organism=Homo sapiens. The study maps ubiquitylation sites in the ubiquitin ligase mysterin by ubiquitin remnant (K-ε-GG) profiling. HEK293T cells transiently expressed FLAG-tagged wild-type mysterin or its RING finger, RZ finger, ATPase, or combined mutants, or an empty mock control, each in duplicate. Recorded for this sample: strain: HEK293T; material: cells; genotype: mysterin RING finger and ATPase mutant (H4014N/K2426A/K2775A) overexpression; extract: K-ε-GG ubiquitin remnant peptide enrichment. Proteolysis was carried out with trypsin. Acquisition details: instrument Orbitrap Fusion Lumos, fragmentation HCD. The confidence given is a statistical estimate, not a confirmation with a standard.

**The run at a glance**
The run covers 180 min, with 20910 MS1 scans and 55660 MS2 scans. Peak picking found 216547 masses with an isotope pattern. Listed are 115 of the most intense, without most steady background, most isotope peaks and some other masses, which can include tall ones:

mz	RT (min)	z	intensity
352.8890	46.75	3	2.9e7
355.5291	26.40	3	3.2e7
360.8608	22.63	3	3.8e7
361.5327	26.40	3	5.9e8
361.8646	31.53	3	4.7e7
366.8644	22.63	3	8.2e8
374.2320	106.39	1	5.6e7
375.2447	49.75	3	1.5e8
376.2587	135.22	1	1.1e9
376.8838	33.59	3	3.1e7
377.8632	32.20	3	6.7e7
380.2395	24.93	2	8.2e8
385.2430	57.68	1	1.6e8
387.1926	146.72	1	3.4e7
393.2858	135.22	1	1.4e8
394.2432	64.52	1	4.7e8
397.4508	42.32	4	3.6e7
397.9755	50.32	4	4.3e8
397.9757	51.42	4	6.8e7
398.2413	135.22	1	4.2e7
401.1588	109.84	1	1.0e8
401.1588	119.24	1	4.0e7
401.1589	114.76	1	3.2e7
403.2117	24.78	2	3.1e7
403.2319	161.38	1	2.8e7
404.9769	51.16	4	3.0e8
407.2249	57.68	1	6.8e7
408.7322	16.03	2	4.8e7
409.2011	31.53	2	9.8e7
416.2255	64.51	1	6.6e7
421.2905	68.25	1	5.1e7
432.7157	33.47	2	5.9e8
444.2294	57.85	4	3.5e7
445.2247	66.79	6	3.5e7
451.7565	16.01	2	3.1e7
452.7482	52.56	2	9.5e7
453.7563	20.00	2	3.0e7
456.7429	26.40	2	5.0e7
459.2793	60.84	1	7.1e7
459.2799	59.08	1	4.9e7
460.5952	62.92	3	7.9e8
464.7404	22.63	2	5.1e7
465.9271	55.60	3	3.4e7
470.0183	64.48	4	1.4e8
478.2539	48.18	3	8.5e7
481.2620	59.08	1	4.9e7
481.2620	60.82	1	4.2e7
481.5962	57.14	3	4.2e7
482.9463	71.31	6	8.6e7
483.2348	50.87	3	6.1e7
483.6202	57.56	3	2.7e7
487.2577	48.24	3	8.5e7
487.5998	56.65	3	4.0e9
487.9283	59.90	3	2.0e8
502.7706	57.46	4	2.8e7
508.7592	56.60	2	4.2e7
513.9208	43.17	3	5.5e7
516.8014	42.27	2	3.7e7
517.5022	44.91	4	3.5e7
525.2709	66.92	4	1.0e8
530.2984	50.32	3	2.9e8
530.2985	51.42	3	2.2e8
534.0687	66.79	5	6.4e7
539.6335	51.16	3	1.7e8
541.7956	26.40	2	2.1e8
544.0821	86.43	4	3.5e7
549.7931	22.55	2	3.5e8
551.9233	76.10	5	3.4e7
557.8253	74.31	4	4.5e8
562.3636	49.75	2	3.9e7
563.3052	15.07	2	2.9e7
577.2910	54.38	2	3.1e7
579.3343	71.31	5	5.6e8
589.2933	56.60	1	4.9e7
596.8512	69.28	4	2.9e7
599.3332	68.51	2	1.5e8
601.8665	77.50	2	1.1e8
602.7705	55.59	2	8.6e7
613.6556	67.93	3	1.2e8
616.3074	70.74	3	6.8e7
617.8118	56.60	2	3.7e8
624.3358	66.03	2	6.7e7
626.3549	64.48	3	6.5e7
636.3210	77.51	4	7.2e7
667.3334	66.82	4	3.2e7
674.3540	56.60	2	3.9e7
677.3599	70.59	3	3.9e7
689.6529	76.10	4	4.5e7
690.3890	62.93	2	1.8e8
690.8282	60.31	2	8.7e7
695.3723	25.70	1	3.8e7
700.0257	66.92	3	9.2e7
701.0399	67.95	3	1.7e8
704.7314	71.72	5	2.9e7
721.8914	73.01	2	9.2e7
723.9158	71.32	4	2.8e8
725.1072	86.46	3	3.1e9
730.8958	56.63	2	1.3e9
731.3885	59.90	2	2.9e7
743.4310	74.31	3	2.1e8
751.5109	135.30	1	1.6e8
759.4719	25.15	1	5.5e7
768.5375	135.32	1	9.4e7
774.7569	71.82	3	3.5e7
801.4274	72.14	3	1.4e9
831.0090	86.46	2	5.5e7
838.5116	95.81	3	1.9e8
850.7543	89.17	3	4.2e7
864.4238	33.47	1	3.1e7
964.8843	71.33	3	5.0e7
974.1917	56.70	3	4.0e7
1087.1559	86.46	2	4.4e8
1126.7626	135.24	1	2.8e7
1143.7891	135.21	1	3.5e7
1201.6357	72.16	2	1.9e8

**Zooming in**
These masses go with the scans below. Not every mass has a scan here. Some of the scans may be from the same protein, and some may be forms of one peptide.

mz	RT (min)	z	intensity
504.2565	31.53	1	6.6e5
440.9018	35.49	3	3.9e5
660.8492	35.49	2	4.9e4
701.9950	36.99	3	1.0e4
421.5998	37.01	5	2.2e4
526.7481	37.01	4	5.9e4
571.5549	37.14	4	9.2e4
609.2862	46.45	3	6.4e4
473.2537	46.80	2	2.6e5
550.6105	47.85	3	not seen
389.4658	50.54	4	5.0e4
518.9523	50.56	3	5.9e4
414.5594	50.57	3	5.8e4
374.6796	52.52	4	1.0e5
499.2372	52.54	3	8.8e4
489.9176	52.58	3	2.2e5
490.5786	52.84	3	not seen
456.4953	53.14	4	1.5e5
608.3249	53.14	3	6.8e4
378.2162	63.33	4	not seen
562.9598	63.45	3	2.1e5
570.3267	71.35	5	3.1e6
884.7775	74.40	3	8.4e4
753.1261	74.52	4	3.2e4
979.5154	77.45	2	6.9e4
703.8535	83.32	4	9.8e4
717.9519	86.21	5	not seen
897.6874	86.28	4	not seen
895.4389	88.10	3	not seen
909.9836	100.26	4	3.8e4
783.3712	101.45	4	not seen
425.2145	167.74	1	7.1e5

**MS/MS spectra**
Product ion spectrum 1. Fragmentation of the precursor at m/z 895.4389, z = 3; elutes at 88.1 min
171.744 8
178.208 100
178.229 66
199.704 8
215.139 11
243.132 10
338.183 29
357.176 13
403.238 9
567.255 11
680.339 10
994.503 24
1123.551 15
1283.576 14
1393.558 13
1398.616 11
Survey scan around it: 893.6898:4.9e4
Candidate: LENLK(gg)SLDLFNC(cam)EVTNLNDYR
Probability correct: 0.90
Other contenders: none
Protein: Acidic leucine-rich nuclear phosphoprotein 32 family member A (ANP32A, P39687)
Ion assignments:
a2: 215.139
b2: 243.132
y2: 338.183
b3: 357.176
y4: 567.255
y5: 680.339
y8: 994.503
y9: 1123.551
y10: 1283.576

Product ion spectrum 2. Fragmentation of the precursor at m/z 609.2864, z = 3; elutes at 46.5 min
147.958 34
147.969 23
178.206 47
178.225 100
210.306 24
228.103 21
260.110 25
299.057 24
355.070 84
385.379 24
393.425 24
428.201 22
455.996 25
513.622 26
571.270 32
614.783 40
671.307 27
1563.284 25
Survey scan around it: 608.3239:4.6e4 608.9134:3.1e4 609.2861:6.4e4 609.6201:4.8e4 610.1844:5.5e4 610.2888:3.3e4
Candidate: (pyro)-QMK(gg)LC(cam)VQNSHQEAR
Probability correct: 0.60
Other contenders: none
Protein: Cleavage stimulation factor subunit 2 tau variant (CSTF2T, Q9H0L4), if the peptide is right
Ion assignments:
y10++: 614.783
y11++: 671.307

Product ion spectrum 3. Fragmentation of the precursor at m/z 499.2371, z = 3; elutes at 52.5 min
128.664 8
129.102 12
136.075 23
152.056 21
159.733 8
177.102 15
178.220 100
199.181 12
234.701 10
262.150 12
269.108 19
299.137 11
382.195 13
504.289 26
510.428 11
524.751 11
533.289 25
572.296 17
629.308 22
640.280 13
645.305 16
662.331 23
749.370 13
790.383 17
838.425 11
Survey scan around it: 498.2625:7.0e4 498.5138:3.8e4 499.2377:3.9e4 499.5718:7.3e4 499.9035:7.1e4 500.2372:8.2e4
Candidate: MHIFSMNMK(gg)SR
Probability correct: 0.99
Other contenders: none
Protein: SUMO-activating enzyme subunit 2 (UBA2, Q9UBT2)
Ion assignments:
y2: 262.150
b2: 269.108
b3: 382.195
y3: 504.289
y5: 749.370

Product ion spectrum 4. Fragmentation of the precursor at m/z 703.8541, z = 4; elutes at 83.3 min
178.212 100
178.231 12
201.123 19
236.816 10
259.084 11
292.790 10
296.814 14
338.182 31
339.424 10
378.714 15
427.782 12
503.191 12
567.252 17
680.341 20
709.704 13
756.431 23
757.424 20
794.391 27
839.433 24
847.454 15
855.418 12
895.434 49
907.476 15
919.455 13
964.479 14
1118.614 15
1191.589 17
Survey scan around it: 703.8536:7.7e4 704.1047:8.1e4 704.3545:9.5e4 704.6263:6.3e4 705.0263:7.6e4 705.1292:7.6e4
Candidate: KLENLK(gg)SLDLFNC(cam)EVTNLNDYR
Probability correct: 0.30
Other contenders: K(gg)LENLKSLDLFNC(cam)EVTNLNDYR (confidence 0.30)
The fragments leave the site open.
Protein: Acidic leucine-rich nuclear phosphoprotein 32 family member A (ANP32A, P39687), if the peptide is right
Ion assignments, assuming the first:
y2: 338.182
y4: 567.252
y5: 680.341
b12-H2O++: 756.431
y6: 794.391
y7: 895.434

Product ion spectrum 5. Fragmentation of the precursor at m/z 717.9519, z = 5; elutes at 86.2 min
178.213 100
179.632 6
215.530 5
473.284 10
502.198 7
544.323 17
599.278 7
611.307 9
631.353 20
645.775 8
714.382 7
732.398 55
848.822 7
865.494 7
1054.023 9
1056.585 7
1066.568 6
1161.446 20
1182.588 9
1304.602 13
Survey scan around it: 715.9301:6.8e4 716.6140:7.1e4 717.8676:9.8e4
Candidate: VHLAEK(gg)GDGAELIWDKDDPSAMDFVTSAANLR
Probability correct: 0.55
Other contenders: VHLAEKGDGAELIWDK(gg)DDPSAMDFVTSAANLR (confidence 0.05)
The fragments leave the site open.
Protein: SUMO-activating enzyme subunit 2 (UBA2, Q9UBT2), if the peptide is right
Ion assignments, assuming the first:
y4: 473.284
int(PSAMD): 502.198
y5: 544.323
b11++: 611.307
y6: 631.353
y7-H2O: 714.382
y7: 732.398
b18++: 1054.023
b23++: 1304.602

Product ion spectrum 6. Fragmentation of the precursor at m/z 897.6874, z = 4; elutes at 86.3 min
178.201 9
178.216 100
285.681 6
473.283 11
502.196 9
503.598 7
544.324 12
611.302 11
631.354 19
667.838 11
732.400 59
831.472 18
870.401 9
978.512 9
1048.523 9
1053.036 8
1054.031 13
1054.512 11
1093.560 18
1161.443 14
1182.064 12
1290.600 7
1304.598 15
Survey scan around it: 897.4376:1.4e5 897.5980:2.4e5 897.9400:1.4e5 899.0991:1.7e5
Candidate: VHLAEK(gg)GDGAELIWDKDDPSAMDFVTSAANLR selected as M+2
Probability correct: 0.75
Other contenders: VHLAEKGDGAELIWDK(gg)DDPSAMDFVTSAANLR selected as M+2 (confidence 0.15)
The fragments leave the site open.
Protein: SUMO-activating enzyme subunit 2 (UBA2, Q9UBT2)
Ion assignments, assuming the first:
y4: 473.283
int(PSAMD): 502.196
y5: 544.324
b11++: 611.302
y6: 631.354
b12++: 667.838
y7: 732.400
y8: 831.472
y10: 1093.560
b23++: 1304.598

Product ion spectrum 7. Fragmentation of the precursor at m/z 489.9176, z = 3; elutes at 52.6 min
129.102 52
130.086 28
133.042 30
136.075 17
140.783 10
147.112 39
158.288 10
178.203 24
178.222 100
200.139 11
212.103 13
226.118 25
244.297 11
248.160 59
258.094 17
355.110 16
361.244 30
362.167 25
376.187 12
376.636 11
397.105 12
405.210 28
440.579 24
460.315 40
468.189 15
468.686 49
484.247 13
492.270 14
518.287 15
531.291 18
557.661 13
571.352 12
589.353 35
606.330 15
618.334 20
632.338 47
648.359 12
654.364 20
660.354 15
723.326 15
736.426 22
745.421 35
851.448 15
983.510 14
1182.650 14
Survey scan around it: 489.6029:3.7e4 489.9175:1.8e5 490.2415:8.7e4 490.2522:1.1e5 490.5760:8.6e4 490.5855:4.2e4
Candidate: C(cam)PNLTHLNLSGNK
Probability correct: 0.99
Other contenders: none
Protein: Acidic leucine-rich nuclear phosphoprotein 32 family member A (ANP32A, P39687)
Ion assignments:
y1-H2O: 129.102
y1-NH3: 130.086
a1: 133.042
y1: 147.112
b2: 258.094
b3-NH3: 355.110
b6++: 362.167
y4: 405.210
b4-NH3: 468.189
p-NH3+++: 484.247
y9++: 492.270
y5: 518.287
y6: 632.338
y12++: 654.364
b6: 723.326
y7: 745.421

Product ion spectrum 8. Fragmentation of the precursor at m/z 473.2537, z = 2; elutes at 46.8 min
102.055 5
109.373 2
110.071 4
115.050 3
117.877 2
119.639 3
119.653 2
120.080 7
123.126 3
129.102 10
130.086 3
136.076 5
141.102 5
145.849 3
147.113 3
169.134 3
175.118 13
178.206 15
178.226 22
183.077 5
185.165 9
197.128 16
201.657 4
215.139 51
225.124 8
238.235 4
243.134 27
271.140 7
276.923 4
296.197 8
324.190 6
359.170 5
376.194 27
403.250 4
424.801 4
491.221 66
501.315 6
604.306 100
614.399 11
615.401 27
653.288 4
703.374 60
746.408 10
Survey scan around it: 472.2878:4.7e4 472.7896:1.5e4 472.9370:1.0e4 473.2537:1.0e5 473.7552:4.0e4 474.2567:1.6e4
Candidate: ELVLDNSR
Probability correct: 0.99
Other contenders: none
Protein: Acidic leucine-rich nuclear phosphoprotein 32 family member A (ANP32A, P39687)
Ion assignments:
a1: 102.055
y1: 175.118
a2: 215.139
b2-H2O: 225.124
b2: 243.134
b3-H2O: 324.190
y3-NH3: 359.170
y3: 376.194
y4: 491.221
y5: 604.306
y6: 703.374

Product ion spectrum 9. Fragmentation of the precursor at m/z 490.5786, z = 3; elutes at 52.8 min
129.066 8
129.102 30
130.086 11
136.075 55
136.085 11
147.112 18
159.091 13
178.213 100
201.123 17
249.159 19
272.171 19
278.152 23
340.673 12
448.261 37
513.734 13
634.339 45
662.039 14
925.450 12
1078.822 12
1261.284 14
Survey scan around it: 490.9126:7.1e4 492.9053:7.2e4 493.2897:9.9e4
Candidate: AGSSK(gg)YQWGIMK
Probability correct: 0.99
Other contenders: none
Protein: Leucine--tRNA ligase, cytoplasmic (LARS1, Q9P2J5)
Ion assignments:
b2: 129.066
y1-H2O: 129.102
y1-NH3: 130.086
Y immonium: 136.075
y1: 147.112
W immonium: 159.091
y2: 278.152
y4: 448.261
y5: 634.339
y7: 925.450

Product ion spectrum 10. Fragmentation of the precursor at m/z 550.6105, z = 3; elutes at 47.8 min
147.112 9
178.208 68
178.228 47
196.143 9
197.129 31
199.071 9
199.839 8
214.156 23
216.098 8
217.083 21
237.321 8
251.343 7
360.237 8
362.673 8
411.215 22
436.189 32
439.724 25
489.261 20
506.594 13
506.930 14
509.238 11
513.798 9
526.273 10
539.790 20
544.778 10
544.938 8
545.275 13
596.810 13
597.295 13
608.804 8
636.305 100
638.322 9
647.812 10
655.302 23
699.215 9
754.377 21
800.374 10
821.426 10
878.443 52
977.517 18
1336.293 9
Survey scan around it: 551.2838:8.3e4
Candidate: QLSESQVK(gg)SLC(cam)EK
Probability correct: 0.99
Other contenders: none
Protein: Serine/threonine-protein phosphatase 2A catalytic subunit alpha isoform (PPP2CA, P67775)
Ion assignments:
y1: 147.112
int(SE-H2O): 199.071
a2: 214.156
int(SQ): 216.098
int(SE): 217.083
y3: 436.189
y6++: 439.724
y7++: 489.261
y8-NH3++: 544.778
p-NH3+++: 544.938
p-NH3+++ M+1: 545.275
y9++: 596.810
y5: 636.305
b6-H2O: 655.302
b7-H2O: 754.377
y6: 878.443
y7: 977.517

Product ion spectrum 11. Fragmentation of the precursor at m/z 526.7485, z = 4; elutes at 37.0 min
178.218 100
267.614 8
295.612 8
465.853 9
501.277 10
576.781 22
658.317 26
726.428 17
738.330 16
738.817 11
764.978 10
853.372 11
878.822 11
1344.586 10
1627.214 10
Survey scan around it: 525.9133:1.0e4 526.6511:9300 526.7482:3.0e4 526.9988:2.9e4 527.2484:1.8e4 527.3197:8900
Candidate: K(gg)GVTEC(cam)YEC(cam)HPKPTQR
Probability correct: 0.90
Other contenders: none
Protein: SUMO-activating enzyme subunit 2 (UBA2, Q9UBT2)
Ion assignments:
y4: 501.277
y9++: 576.781
y10++: 658.317
y6: 726.428
y11++: 738.330
y13++: 853.372

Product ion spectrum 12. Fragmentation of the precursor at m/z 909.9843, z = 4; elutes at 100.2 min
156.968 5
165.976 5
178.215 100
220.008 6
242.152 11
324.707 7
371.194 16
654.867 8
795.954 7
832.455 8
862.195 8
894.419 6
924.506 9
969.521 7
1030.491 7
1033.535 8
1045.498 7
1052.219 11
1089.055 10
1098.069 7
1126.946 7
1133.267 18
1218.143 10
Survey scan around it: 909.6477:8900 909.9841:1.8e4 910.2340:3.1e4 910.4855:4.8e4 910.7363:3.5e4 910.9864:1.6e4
Candidate: LQEIFTEK(gg)VLQQEAEIDSIHQLVVGATENIK
Probability correct: 0.60
Other contenders: none
Protein: Syntaxin-18 (STX18, Q9P2W9), if the peptide is right
Ion assignments:
b2: 242.152
b3: 371.194
y12++: 654.867
y17-H2O++: 924.506
y19++: 1033.535
y20-NH3++: 1089.055
y22++: 1218.143

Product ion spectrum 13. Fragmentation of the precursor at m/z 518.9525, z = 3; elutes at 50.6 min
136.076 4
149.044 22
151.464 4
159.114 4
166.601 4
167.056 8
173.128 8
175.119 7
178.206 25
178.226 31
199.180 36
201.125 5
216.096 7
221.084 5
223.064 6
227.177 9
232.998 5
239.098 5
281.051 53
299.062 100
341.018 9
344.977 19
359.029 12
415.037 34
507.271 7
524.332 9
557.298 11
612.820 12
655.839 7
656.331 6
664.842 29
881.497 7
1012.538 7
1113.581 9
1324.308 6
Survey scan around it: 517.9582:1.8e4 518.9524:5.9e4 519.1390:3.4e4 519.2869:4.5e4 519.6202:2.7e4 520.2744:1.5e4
Candidate: LLSQTMK(gg)DHLVR
Probability correct: 0.99
Other contenders: none
Protein: Lipopolysaccharide-responsive and beige-like anchor protein (LRBA, P50851)
Ion assignments:
y1: 175.119
a2: 199.180
b2: 227.177
y4: 524.332
y8++: 557.298
y10-H2O++: 655.839
y10++: 664.842
y6: 881.497
y7: 1012.538
y8: 1113.581

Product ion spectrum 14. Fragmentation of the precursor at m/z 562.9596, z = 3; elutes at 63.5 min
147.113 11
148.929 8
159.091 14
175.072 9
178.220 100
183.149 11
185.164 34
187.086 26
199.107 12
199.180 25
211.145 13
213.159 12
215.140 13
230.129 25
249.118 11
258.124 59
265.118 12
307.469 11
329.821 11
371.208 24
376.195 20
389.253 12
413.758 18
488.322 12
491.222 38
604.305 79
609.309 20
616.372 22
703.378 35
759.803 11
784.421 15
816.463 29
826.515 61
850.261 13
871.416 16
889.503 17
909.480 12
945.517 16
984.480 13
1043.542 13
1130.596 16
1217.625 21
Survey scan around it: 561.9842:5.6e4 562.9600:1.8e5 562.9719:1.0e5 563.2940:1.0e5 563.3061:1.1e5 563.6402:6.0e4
Relative to scan 8, this peptide measures about 741.36 Da heavier. Recurring here: that scan's y3, y4, y5 and y6.
Candidate: TPSDVK(gg)ELVLDNSR
Probability correct: 0.99
Other contenders: none
Protein: Acidic leucine-rich nuclear phosphoprotein 32 family member A (ANP32A, P39687)
Ion assignments:
b2: 199.107
y3: 376.195
y4: 491.222
y5: 604.305
y6: 703.378
y13-H2O++: 784.421
y7: 816.463
b7: 871.416
y8: 945.517

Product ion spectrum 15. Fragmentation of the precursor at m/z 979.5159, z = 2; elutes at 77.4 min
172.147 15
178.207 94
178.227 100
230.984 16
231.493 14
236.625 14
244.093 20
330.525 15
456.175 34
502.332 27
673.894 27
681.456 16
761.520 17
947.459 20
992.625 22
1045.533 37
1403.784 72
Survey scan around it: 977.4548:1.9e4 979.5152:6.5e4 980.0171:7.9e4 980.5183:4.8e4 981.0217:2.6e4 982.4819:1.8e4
Candidate: (pyro)-QTGEGVGPQEYTLLK(gg)LK
Probability correct: 0.75
Other contenders: (pyro)-QTGEGVGPQEYTLLKLK(gg) (confidence 0.15)
The fragments leave the site open.
Protein: Leucine--tRNA ligase, cytoplasmic (LARS1, Q9P2J5)
Ion assignments, assuming the first:
int(GEG): 244.093
b5: 456.175
y3: 502.332
y10++: 673.894
y7: 992.625
y11: 1403.784

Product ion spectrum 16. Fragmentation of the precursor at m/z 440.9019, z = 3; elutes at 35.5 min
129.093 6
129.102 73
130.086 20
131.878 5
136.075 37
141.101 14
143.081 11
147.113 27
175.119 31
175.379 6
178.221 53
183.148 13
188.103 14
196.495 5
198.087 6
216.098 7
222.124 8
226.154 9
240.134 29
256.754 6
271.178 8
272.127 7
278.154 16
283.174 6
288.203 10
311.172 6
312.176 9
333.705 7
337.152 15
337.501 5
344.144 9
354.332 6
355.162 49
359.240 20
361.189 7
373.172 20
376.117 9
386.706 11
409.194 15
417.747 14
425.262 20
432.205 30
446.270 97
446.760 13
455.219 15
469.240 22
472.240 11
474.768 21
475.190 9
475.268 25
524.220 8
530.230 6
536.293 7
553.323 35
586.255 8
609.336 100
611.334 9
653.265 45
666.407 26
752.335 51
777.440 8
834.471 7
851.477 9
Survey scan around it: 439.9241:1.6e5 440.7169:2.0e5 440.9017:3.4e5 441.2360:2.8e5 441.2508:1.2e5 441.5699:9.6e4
Candidate: EKDPK(gg)YSALR
Probability correct: 0.99
Other contenders: none
Protein: Transmembrane protein 205 (TMEM205, Q6UW68)
Ion assignments:
Y immonium: 136.075
y1: 175.119
b2-H2O: 240.134
y2-NH3: 271.178
y2: 288.203
b3-H2O: 355.162
y3: 359.240
b3: 373.172
y4: 446.270
y7++: 474.768
y7++ M+1: 475.268
y5: 609.336
y6: 851.477

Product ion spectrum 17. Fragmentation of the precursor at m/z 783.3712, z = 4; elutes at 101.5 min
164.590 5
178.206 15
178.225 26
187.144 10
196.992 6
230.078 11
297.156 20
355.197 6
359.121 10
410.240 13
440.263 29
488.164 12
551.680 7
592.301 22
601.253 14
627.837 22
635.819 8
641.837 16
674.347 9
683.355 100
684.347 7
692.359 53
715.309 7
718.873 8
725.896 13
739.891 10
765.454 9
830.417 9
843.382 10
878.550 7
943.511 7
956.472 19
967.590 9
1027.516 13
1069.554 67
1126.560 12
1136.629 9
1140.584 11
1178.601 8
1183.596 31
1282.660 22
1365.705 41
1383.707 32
Candidate: C(cam)GNQAAIM(ox)ELDDTLK(gg)YSFLQFDPAPR
Probability correct: 0.60
Other contenders: none
Protein: Serine/threonine-protein phosphatase 2A catalytic subunit alpha isoform (PPP2CA, P67775) (or a close relative), if the peptide is right
Ion assignments:
y4: 440.263
y6-H2O: 684.347
b7: 715.309
y7: 830.417
y8: 943.511
y15++: 956.472
y18-NH3++: 1126.560

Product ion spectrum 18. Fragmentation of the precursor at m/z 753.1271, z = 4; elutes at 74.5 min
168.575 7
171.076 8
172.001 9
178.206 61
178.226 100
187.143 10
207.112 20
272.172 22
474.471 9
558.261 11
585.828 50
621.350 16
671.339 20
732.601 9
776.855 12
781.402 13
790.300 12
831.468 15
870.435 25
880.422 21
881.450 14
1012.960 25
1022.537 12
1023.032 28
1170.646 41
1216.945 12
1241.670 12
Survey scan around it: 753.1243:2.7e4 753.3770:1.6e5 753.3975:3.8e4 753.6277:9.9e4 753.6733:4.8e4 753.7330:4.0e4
Candidate: DK(gg)EAIQAYSESLMTSAPK(gg)GSVLQEAK
Probability correct: 0.35
Other contenders: none
Protein: Isoform 1 of Scavenger receptor class B member 1 (SCARB1, Q8WTV0-2) (or a close relative), if the peptide is right
Ion assignments:
b2-NH3++: 171.076
b4: 558.261
y10++: 585.828
y11++: 621.350
b5: 671.339
y8: 831.468
b7: 870.435
y10: 1170.646
y11: 1241.670

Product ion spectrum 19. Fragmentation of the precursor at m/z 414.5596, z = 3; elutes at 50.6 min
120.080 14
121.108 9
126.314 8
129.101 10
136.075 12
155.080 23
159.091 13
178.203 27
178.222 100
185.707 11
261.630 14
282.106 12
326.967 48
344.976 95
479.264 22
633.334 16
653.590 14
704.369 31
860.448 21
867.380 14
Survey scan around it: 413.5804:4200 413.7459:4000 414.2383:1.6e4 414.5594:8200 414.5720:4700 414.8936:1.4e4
Candidate: GRPAPEVTWTK
Probability correct: 0.60
Other contenders: none
Protein: Isoform 12 of Titin (TTN, Q8WZ42-12) (or a close relative), if the peptide is right
Ion assignments:
y1-H2O: 129.101
W immonium: 159.091
b5: 479.264
y7: 860.448

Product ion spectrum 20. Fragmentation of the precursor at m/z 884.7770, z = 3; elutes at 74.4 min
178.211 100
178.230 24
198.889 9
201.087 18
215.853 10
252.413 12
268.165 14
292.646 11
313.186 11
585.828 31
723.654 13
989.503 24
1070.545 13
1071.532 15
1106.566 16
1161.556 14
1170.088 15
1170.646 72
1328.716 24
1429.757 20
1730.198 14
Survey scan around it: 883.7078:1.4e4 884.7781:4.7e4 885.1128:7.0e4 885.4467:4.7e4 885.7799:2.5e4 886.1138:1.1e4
Candidate: EAIQAYSESLMTSAPK(gg)GSVLQEAK
Probability correct: 0.70
Other contenders: EAIQAYSESLMTSAPKGSVLQEAK(gg) (confidence 0.15)
The fragments leave the site open.
Protein: Isoform 1 of Scavenger receptor class B member 1 (SCARB1, Q8WTV0-2) (or a close relative)
Ion assignments, assuming the first:
b2: 201.087
int(AIQ): 313.186
y10++: 585.828
y21++: 1170.088
y10: 1170.646
y12: 1328.716
y13: 1429.757

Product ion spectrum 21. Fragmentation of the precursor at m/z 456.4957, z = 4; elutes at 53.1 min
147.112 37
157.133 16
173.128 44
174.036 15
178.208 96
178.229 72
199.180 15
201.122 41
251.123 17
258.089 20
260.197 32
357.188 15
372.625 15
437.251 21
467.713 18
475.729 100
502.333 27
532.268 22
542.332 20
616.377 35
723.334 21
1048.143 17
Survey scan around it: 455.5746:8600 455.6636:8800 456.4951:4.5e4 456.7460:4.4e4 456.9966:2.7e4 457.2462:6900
Candidate: C(cam)PNLTHLNLSGNK(gg)IK
Probability correct: 0.99
Other contenders: none
Protein: Acidic leucine-rich nuclear phosphoprotein 32 family member A (ANP32A, P39687)
Ion assignments:
y1: 147.112
int(LS-CO): 173.128
int(LS): 201.122
b2: 258.089
y2: 260.197
int(NK(gg)): 357.188
b8++: 475.729
y3: 502.333
b9++: 532.268
y4: 616.377

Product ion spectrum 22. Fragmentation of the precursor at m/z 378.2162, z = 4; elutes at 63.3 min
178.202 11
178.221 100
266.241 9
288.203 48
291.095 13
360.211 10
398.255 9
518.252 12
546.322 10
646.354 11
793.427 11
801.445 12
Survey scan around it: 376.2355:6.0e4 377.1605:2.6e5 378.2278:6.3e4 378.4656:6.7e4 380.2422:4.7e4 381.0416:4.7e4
Candidate: LFTK(gg)LFKDDIR
Probability correct: 0.85
Other contenders: LFTKLFK(gg)DDIR (confidence 0.05)
The fragments leave the site open.
Protein: SUMO-activating enzyme subunit 2 (UBA2, Q9UBT2)
Ion assignments, assuming the first:
y2: 288.203
y4: 518.252
y5: 646.354
y6: 793.427

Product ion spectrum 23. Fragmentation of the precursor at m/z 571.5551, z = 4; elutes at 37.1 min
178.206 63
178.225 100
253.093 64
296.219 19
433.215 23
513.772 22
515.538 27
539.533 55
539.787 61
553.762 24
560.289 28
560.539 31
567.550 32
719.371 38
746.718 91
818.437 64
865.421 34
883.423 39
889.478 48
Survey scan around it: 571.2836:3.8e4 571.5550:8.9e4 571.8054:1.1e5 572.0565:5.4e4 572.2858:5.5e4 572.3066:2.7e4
Candidate: no confident match

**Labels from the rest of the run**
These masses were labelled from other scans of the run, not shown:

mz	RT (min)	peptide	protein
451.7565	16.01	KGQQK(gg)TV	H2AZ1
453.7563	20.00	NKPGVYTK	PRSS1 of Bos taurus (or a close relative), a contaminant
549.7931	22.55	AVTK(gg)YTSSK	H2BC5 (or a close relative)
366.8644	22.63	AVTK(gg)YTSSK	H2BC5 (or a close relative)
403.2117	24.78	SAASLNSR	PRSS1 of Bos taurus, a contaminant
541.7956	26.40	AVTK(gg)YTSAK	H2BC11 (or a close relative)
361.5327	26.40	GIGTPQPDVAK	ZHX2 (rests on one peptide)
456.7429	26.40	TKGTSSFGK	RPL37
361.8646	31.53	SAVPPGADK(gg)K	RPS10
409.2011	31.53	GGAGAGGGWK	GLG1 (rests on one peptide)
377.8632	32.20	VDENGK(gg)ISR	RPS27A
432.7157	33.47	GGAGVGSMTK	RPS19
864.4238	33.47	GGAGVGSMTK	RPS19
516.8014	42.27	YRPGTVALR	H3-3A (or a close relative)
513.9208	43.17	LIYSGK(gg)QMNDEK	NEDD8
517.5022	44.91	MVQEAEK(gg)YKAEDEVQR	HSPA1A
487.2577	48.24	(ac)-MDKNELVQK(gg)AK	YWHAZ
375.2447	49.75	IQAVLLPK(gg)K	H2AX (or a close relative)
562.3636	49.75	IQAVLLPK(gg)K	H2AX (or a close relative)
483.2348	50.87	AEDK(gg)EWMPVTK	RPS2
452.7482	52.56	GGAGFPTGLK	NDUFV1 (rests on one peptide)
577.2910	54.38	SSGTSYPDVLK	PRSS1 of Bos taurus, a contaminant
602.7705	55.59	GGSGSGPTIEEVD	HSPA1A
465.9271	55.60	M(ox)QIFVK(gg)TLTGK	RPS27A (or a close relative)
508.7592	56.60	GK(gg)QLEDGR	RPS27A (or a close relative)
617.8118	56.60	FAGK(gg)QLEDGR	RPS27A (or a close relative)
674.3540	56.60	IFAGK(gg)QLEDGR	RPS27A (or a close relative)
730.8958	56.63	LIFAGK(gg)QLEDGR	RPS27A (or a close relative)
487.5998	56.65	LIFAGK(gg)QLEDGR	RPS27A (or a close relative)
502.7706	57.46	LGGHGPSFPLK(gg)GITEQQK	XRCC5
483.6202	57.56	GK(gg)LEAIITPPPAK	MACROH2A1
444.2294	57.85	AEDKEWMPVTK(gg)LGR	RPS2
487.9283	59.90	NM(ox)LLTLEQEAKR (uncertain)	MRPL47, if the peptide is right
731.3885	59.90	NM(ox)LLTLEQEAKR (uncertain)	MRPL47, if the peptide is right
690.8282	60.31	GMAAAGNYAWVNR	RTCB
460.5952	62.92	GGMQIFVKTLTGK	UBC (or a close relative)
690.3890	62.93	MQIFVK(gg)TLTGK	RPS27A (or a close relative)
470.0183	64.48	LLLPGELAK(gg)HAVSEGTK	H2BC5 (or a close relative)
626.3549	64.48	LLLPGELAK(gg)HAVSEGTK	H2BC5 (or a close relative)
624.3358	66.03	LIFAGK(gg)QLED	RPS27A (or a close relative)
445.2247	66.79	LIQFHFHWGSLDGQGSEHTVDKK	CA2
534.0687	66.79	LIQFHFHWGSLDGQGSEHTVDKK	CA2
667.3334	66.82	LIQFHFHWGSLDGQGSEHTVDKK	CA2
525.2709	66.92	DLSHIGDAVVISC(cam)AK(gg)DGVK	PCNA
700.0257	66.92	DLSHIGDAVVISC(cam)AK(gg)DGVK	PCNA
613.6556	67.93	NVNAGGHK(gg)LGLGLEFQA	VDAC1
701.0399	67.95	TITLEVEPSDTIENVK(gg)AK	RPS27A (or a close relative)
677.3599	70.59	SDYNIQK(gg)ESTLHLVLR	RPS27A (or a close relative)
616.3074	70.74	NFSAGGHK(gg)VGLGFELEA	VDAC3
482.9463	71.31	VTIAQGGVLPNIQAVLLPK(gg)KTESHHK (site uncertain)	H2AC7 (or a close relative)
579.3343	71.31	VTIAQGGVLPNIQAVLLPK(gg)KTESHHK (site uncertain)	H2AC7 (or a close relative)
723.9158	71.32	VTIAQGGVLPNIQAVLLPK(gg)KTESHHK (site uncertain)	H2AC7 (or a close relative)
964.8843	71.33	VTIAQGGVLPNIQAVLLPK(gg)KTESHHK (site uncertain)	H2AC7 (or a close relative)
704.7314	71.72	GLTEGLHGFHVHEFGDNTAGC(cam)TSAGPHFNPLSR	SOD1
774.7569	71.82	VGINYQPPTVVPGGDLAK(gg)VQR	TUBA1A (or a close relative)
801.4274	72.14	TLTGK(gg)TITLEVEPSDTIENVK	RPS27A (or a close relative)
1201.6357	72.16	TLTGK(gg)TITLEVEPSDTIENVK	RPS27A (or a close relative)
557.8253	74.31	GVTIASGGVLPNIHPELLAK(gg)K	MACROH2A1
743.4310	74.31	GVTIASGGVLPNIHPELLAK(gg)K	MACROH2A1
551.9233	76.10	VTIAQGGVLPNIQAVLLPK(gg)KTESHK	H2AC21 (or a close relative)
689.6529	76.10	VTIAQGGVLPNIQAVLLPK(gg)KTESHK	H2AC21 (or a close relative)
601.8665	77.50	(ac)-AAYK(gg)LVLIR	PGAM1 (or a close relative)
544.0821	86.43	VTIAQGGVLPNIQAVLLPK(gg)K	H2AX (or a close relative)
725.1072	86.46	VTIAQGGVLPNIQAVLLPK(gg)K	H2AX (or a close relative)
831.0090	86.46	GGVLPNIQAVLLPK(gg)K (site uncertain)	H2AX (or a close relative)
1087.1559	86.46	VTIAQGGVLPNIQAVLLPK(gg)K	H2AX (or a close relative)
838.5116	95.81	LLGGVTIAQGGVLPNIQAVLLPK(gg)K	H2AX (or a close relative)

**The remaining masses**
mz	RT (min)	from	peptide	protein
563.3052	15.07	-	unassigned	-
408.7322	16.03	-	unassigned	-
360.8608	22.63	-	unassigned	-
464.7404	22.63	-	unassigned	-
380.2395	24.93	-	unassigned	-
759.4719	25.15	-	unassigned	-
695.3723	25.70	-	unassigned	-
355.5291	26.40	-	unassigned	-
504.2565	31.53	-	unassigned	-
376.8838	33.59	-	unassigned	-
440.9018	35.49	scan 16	EKDPK(gg)YSALR	TMEM205
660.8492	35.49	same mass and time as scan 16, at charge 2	EKDPK(gg)YSALR	TMEM205
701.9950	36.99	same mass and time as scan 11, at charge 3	K(gg)GVTEC(cam)YEC(cam)HPKPTQR	UBA2
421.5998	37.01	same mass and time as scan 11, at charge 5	K(gg)GVTEC(cam)YEC(cam)HPKPTQR	UBA2
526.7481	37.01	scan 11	K(gg)GVTEC(cam)YEC(cam)HPKPTQR	UBA2
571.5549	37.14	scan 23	unassigned	-
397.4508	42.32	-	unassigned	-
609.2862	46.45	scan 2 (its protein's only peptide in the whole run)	(pyro)-QMK(gg)LC(cam)VQNSHQEAR (uncertain)	CSTF2T, if the peptide is right (rests on one peptide)
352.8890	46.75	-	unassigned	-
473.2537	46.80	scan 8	ELVLDNSR	ANP32A
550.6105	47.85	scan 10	QLSESQVK(gg)SLC(cam)EK	PPP2CA
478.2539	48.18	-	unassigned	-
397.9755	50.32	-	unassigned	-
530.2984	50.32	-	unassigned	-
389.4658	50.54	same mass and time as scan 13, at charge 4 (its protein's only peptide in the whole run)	LLSQTMK(gg)DHLVR	LRBA (rests on one peptide)
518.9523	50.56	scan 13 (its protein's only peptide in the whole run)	LLSQTMK(gg)DHLVR	LRBA (rests on one peptide)
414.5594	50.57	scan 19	GRPAPEVTWTK (uncertain)	TTN (or a close relative), if the peptide is right
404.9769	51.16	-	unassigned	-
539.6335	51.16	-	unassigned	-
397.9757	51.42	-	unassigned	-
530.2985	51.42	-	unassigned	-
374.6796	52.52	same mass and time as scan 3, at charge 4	MHIFSMNMK(gg)SR	UBA2
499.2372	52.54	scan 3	MHIFSMNMK(gg)SR	UBA2
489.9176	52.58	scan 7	C(cam)PNLTHLNLSGNK	ANP32A
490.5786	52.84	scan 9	AGSSK(gg)YQWGIMK	LARS1
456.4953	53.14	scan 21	C(cam)PNLTHLNLSGNK(gg)IK	ANP32A
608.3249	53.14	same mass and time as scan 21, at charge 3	C(cam)PNLTHLNLSGNK(gg)IK	ANP32A
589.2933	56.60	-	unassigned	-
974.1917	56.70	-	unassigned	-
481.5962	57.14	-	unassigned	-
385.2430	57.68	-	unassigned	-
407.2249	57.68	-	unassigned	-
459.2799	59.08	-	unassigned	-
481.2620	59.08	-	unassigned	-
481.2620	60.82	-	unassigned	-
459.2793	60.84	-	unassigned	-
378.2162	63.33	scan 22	LFTK(gg)LFKDDIR (site uncertain)	UBA2
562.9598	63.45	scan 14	TPSDVK(gg)ELVLDNSR	ANP32A
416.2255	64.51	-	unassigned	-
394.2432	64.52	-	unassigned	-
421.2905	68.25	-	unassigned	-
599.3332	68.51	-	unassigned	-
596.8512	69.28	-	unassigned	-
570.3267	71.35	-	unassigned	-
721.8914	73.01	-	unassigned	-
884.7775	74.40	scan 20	EAIQAYSESLMTSAPK(gg)GSVLQEAK (site uncertain)	SCARB1 (or a close relative)
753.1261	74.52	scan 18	DK(gg)EAIQAYSESLMTSAPK(gg)GSVLQEAK (only a guess)	SCARB1 (or a close relative), if the peptide is right
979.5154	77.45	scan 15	(pyro)-QTGEGVGPQEYTLLK(gg)LK (site uncertain)	LARS1
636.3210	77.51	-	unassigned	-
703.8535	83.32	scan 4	KLENLK(gg)SLDLFNC(cam)EVTNLNDYR (only a guess)	ANP32A, if the peptide is right
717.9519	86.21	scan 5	VHLAEK(gg)GDGAELIWDKDDPSAMDFVTSAANLR (uncertain)	UBA2, if the peptide is right
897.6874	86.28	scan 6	VHLAEK(gg)GDGAELIWDKDDPSAMDFVTSAANLR selected as M+2 (site uncertain)	UBA2
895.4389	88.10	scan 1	LENLK(gg)SLDLFNC(cam)EVTNLNDYR	ANP32A
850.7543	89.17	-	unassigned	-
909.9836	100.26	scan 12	LQEIFTEK(gg)VLQQEAEIDSIHQLVVGATENIK (uncertain)	STX18, if the peptide is right
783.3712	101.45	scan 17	C(cam)GNQAAIM(ox)ELDDTLK(gg)YSFLQFDPAPR (uncertain)	PPP2CA (or a close relative), if the peptide is right
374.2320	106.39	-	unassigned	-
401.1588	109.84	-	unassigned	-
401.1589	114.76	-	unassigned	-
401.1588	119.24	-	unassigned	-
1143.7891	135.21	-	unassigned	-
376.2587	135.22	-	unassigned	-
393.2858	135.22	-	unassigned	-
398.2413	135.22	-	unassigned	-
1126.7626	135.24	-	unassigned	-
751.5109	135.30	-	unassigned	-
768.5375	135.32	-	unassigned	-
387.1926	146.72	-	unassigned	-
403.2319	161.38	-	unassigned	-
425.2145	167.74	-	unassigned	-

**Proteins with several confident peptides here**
- Scans 1, 7, 8, 14 and 21: 5 peptides of Acidic leucine-rich nuclear phosphoprotein 32 family member A (ANP32A, P39687). These scans cover residues 15-28, 87-101 and 112-132 of its 249 residues. Scan 4 may belong here too.
- Scans 3, 6, 11 and 22: 4 peptides of SUMO-activating enzyme subunit 2 (UBA2, Q9UBT2). These scans cover residues 153-168, 254-264 and 331-373 of its 640 residues. Scan 5 may belong here too.
- Scans 9 and 15: 2 peptides of Leucine--tRNA ligase, cytoplasmic (LARS1, Q9P2J5). These scans cover residues 151-162 and 254-270 of its 1176 residues.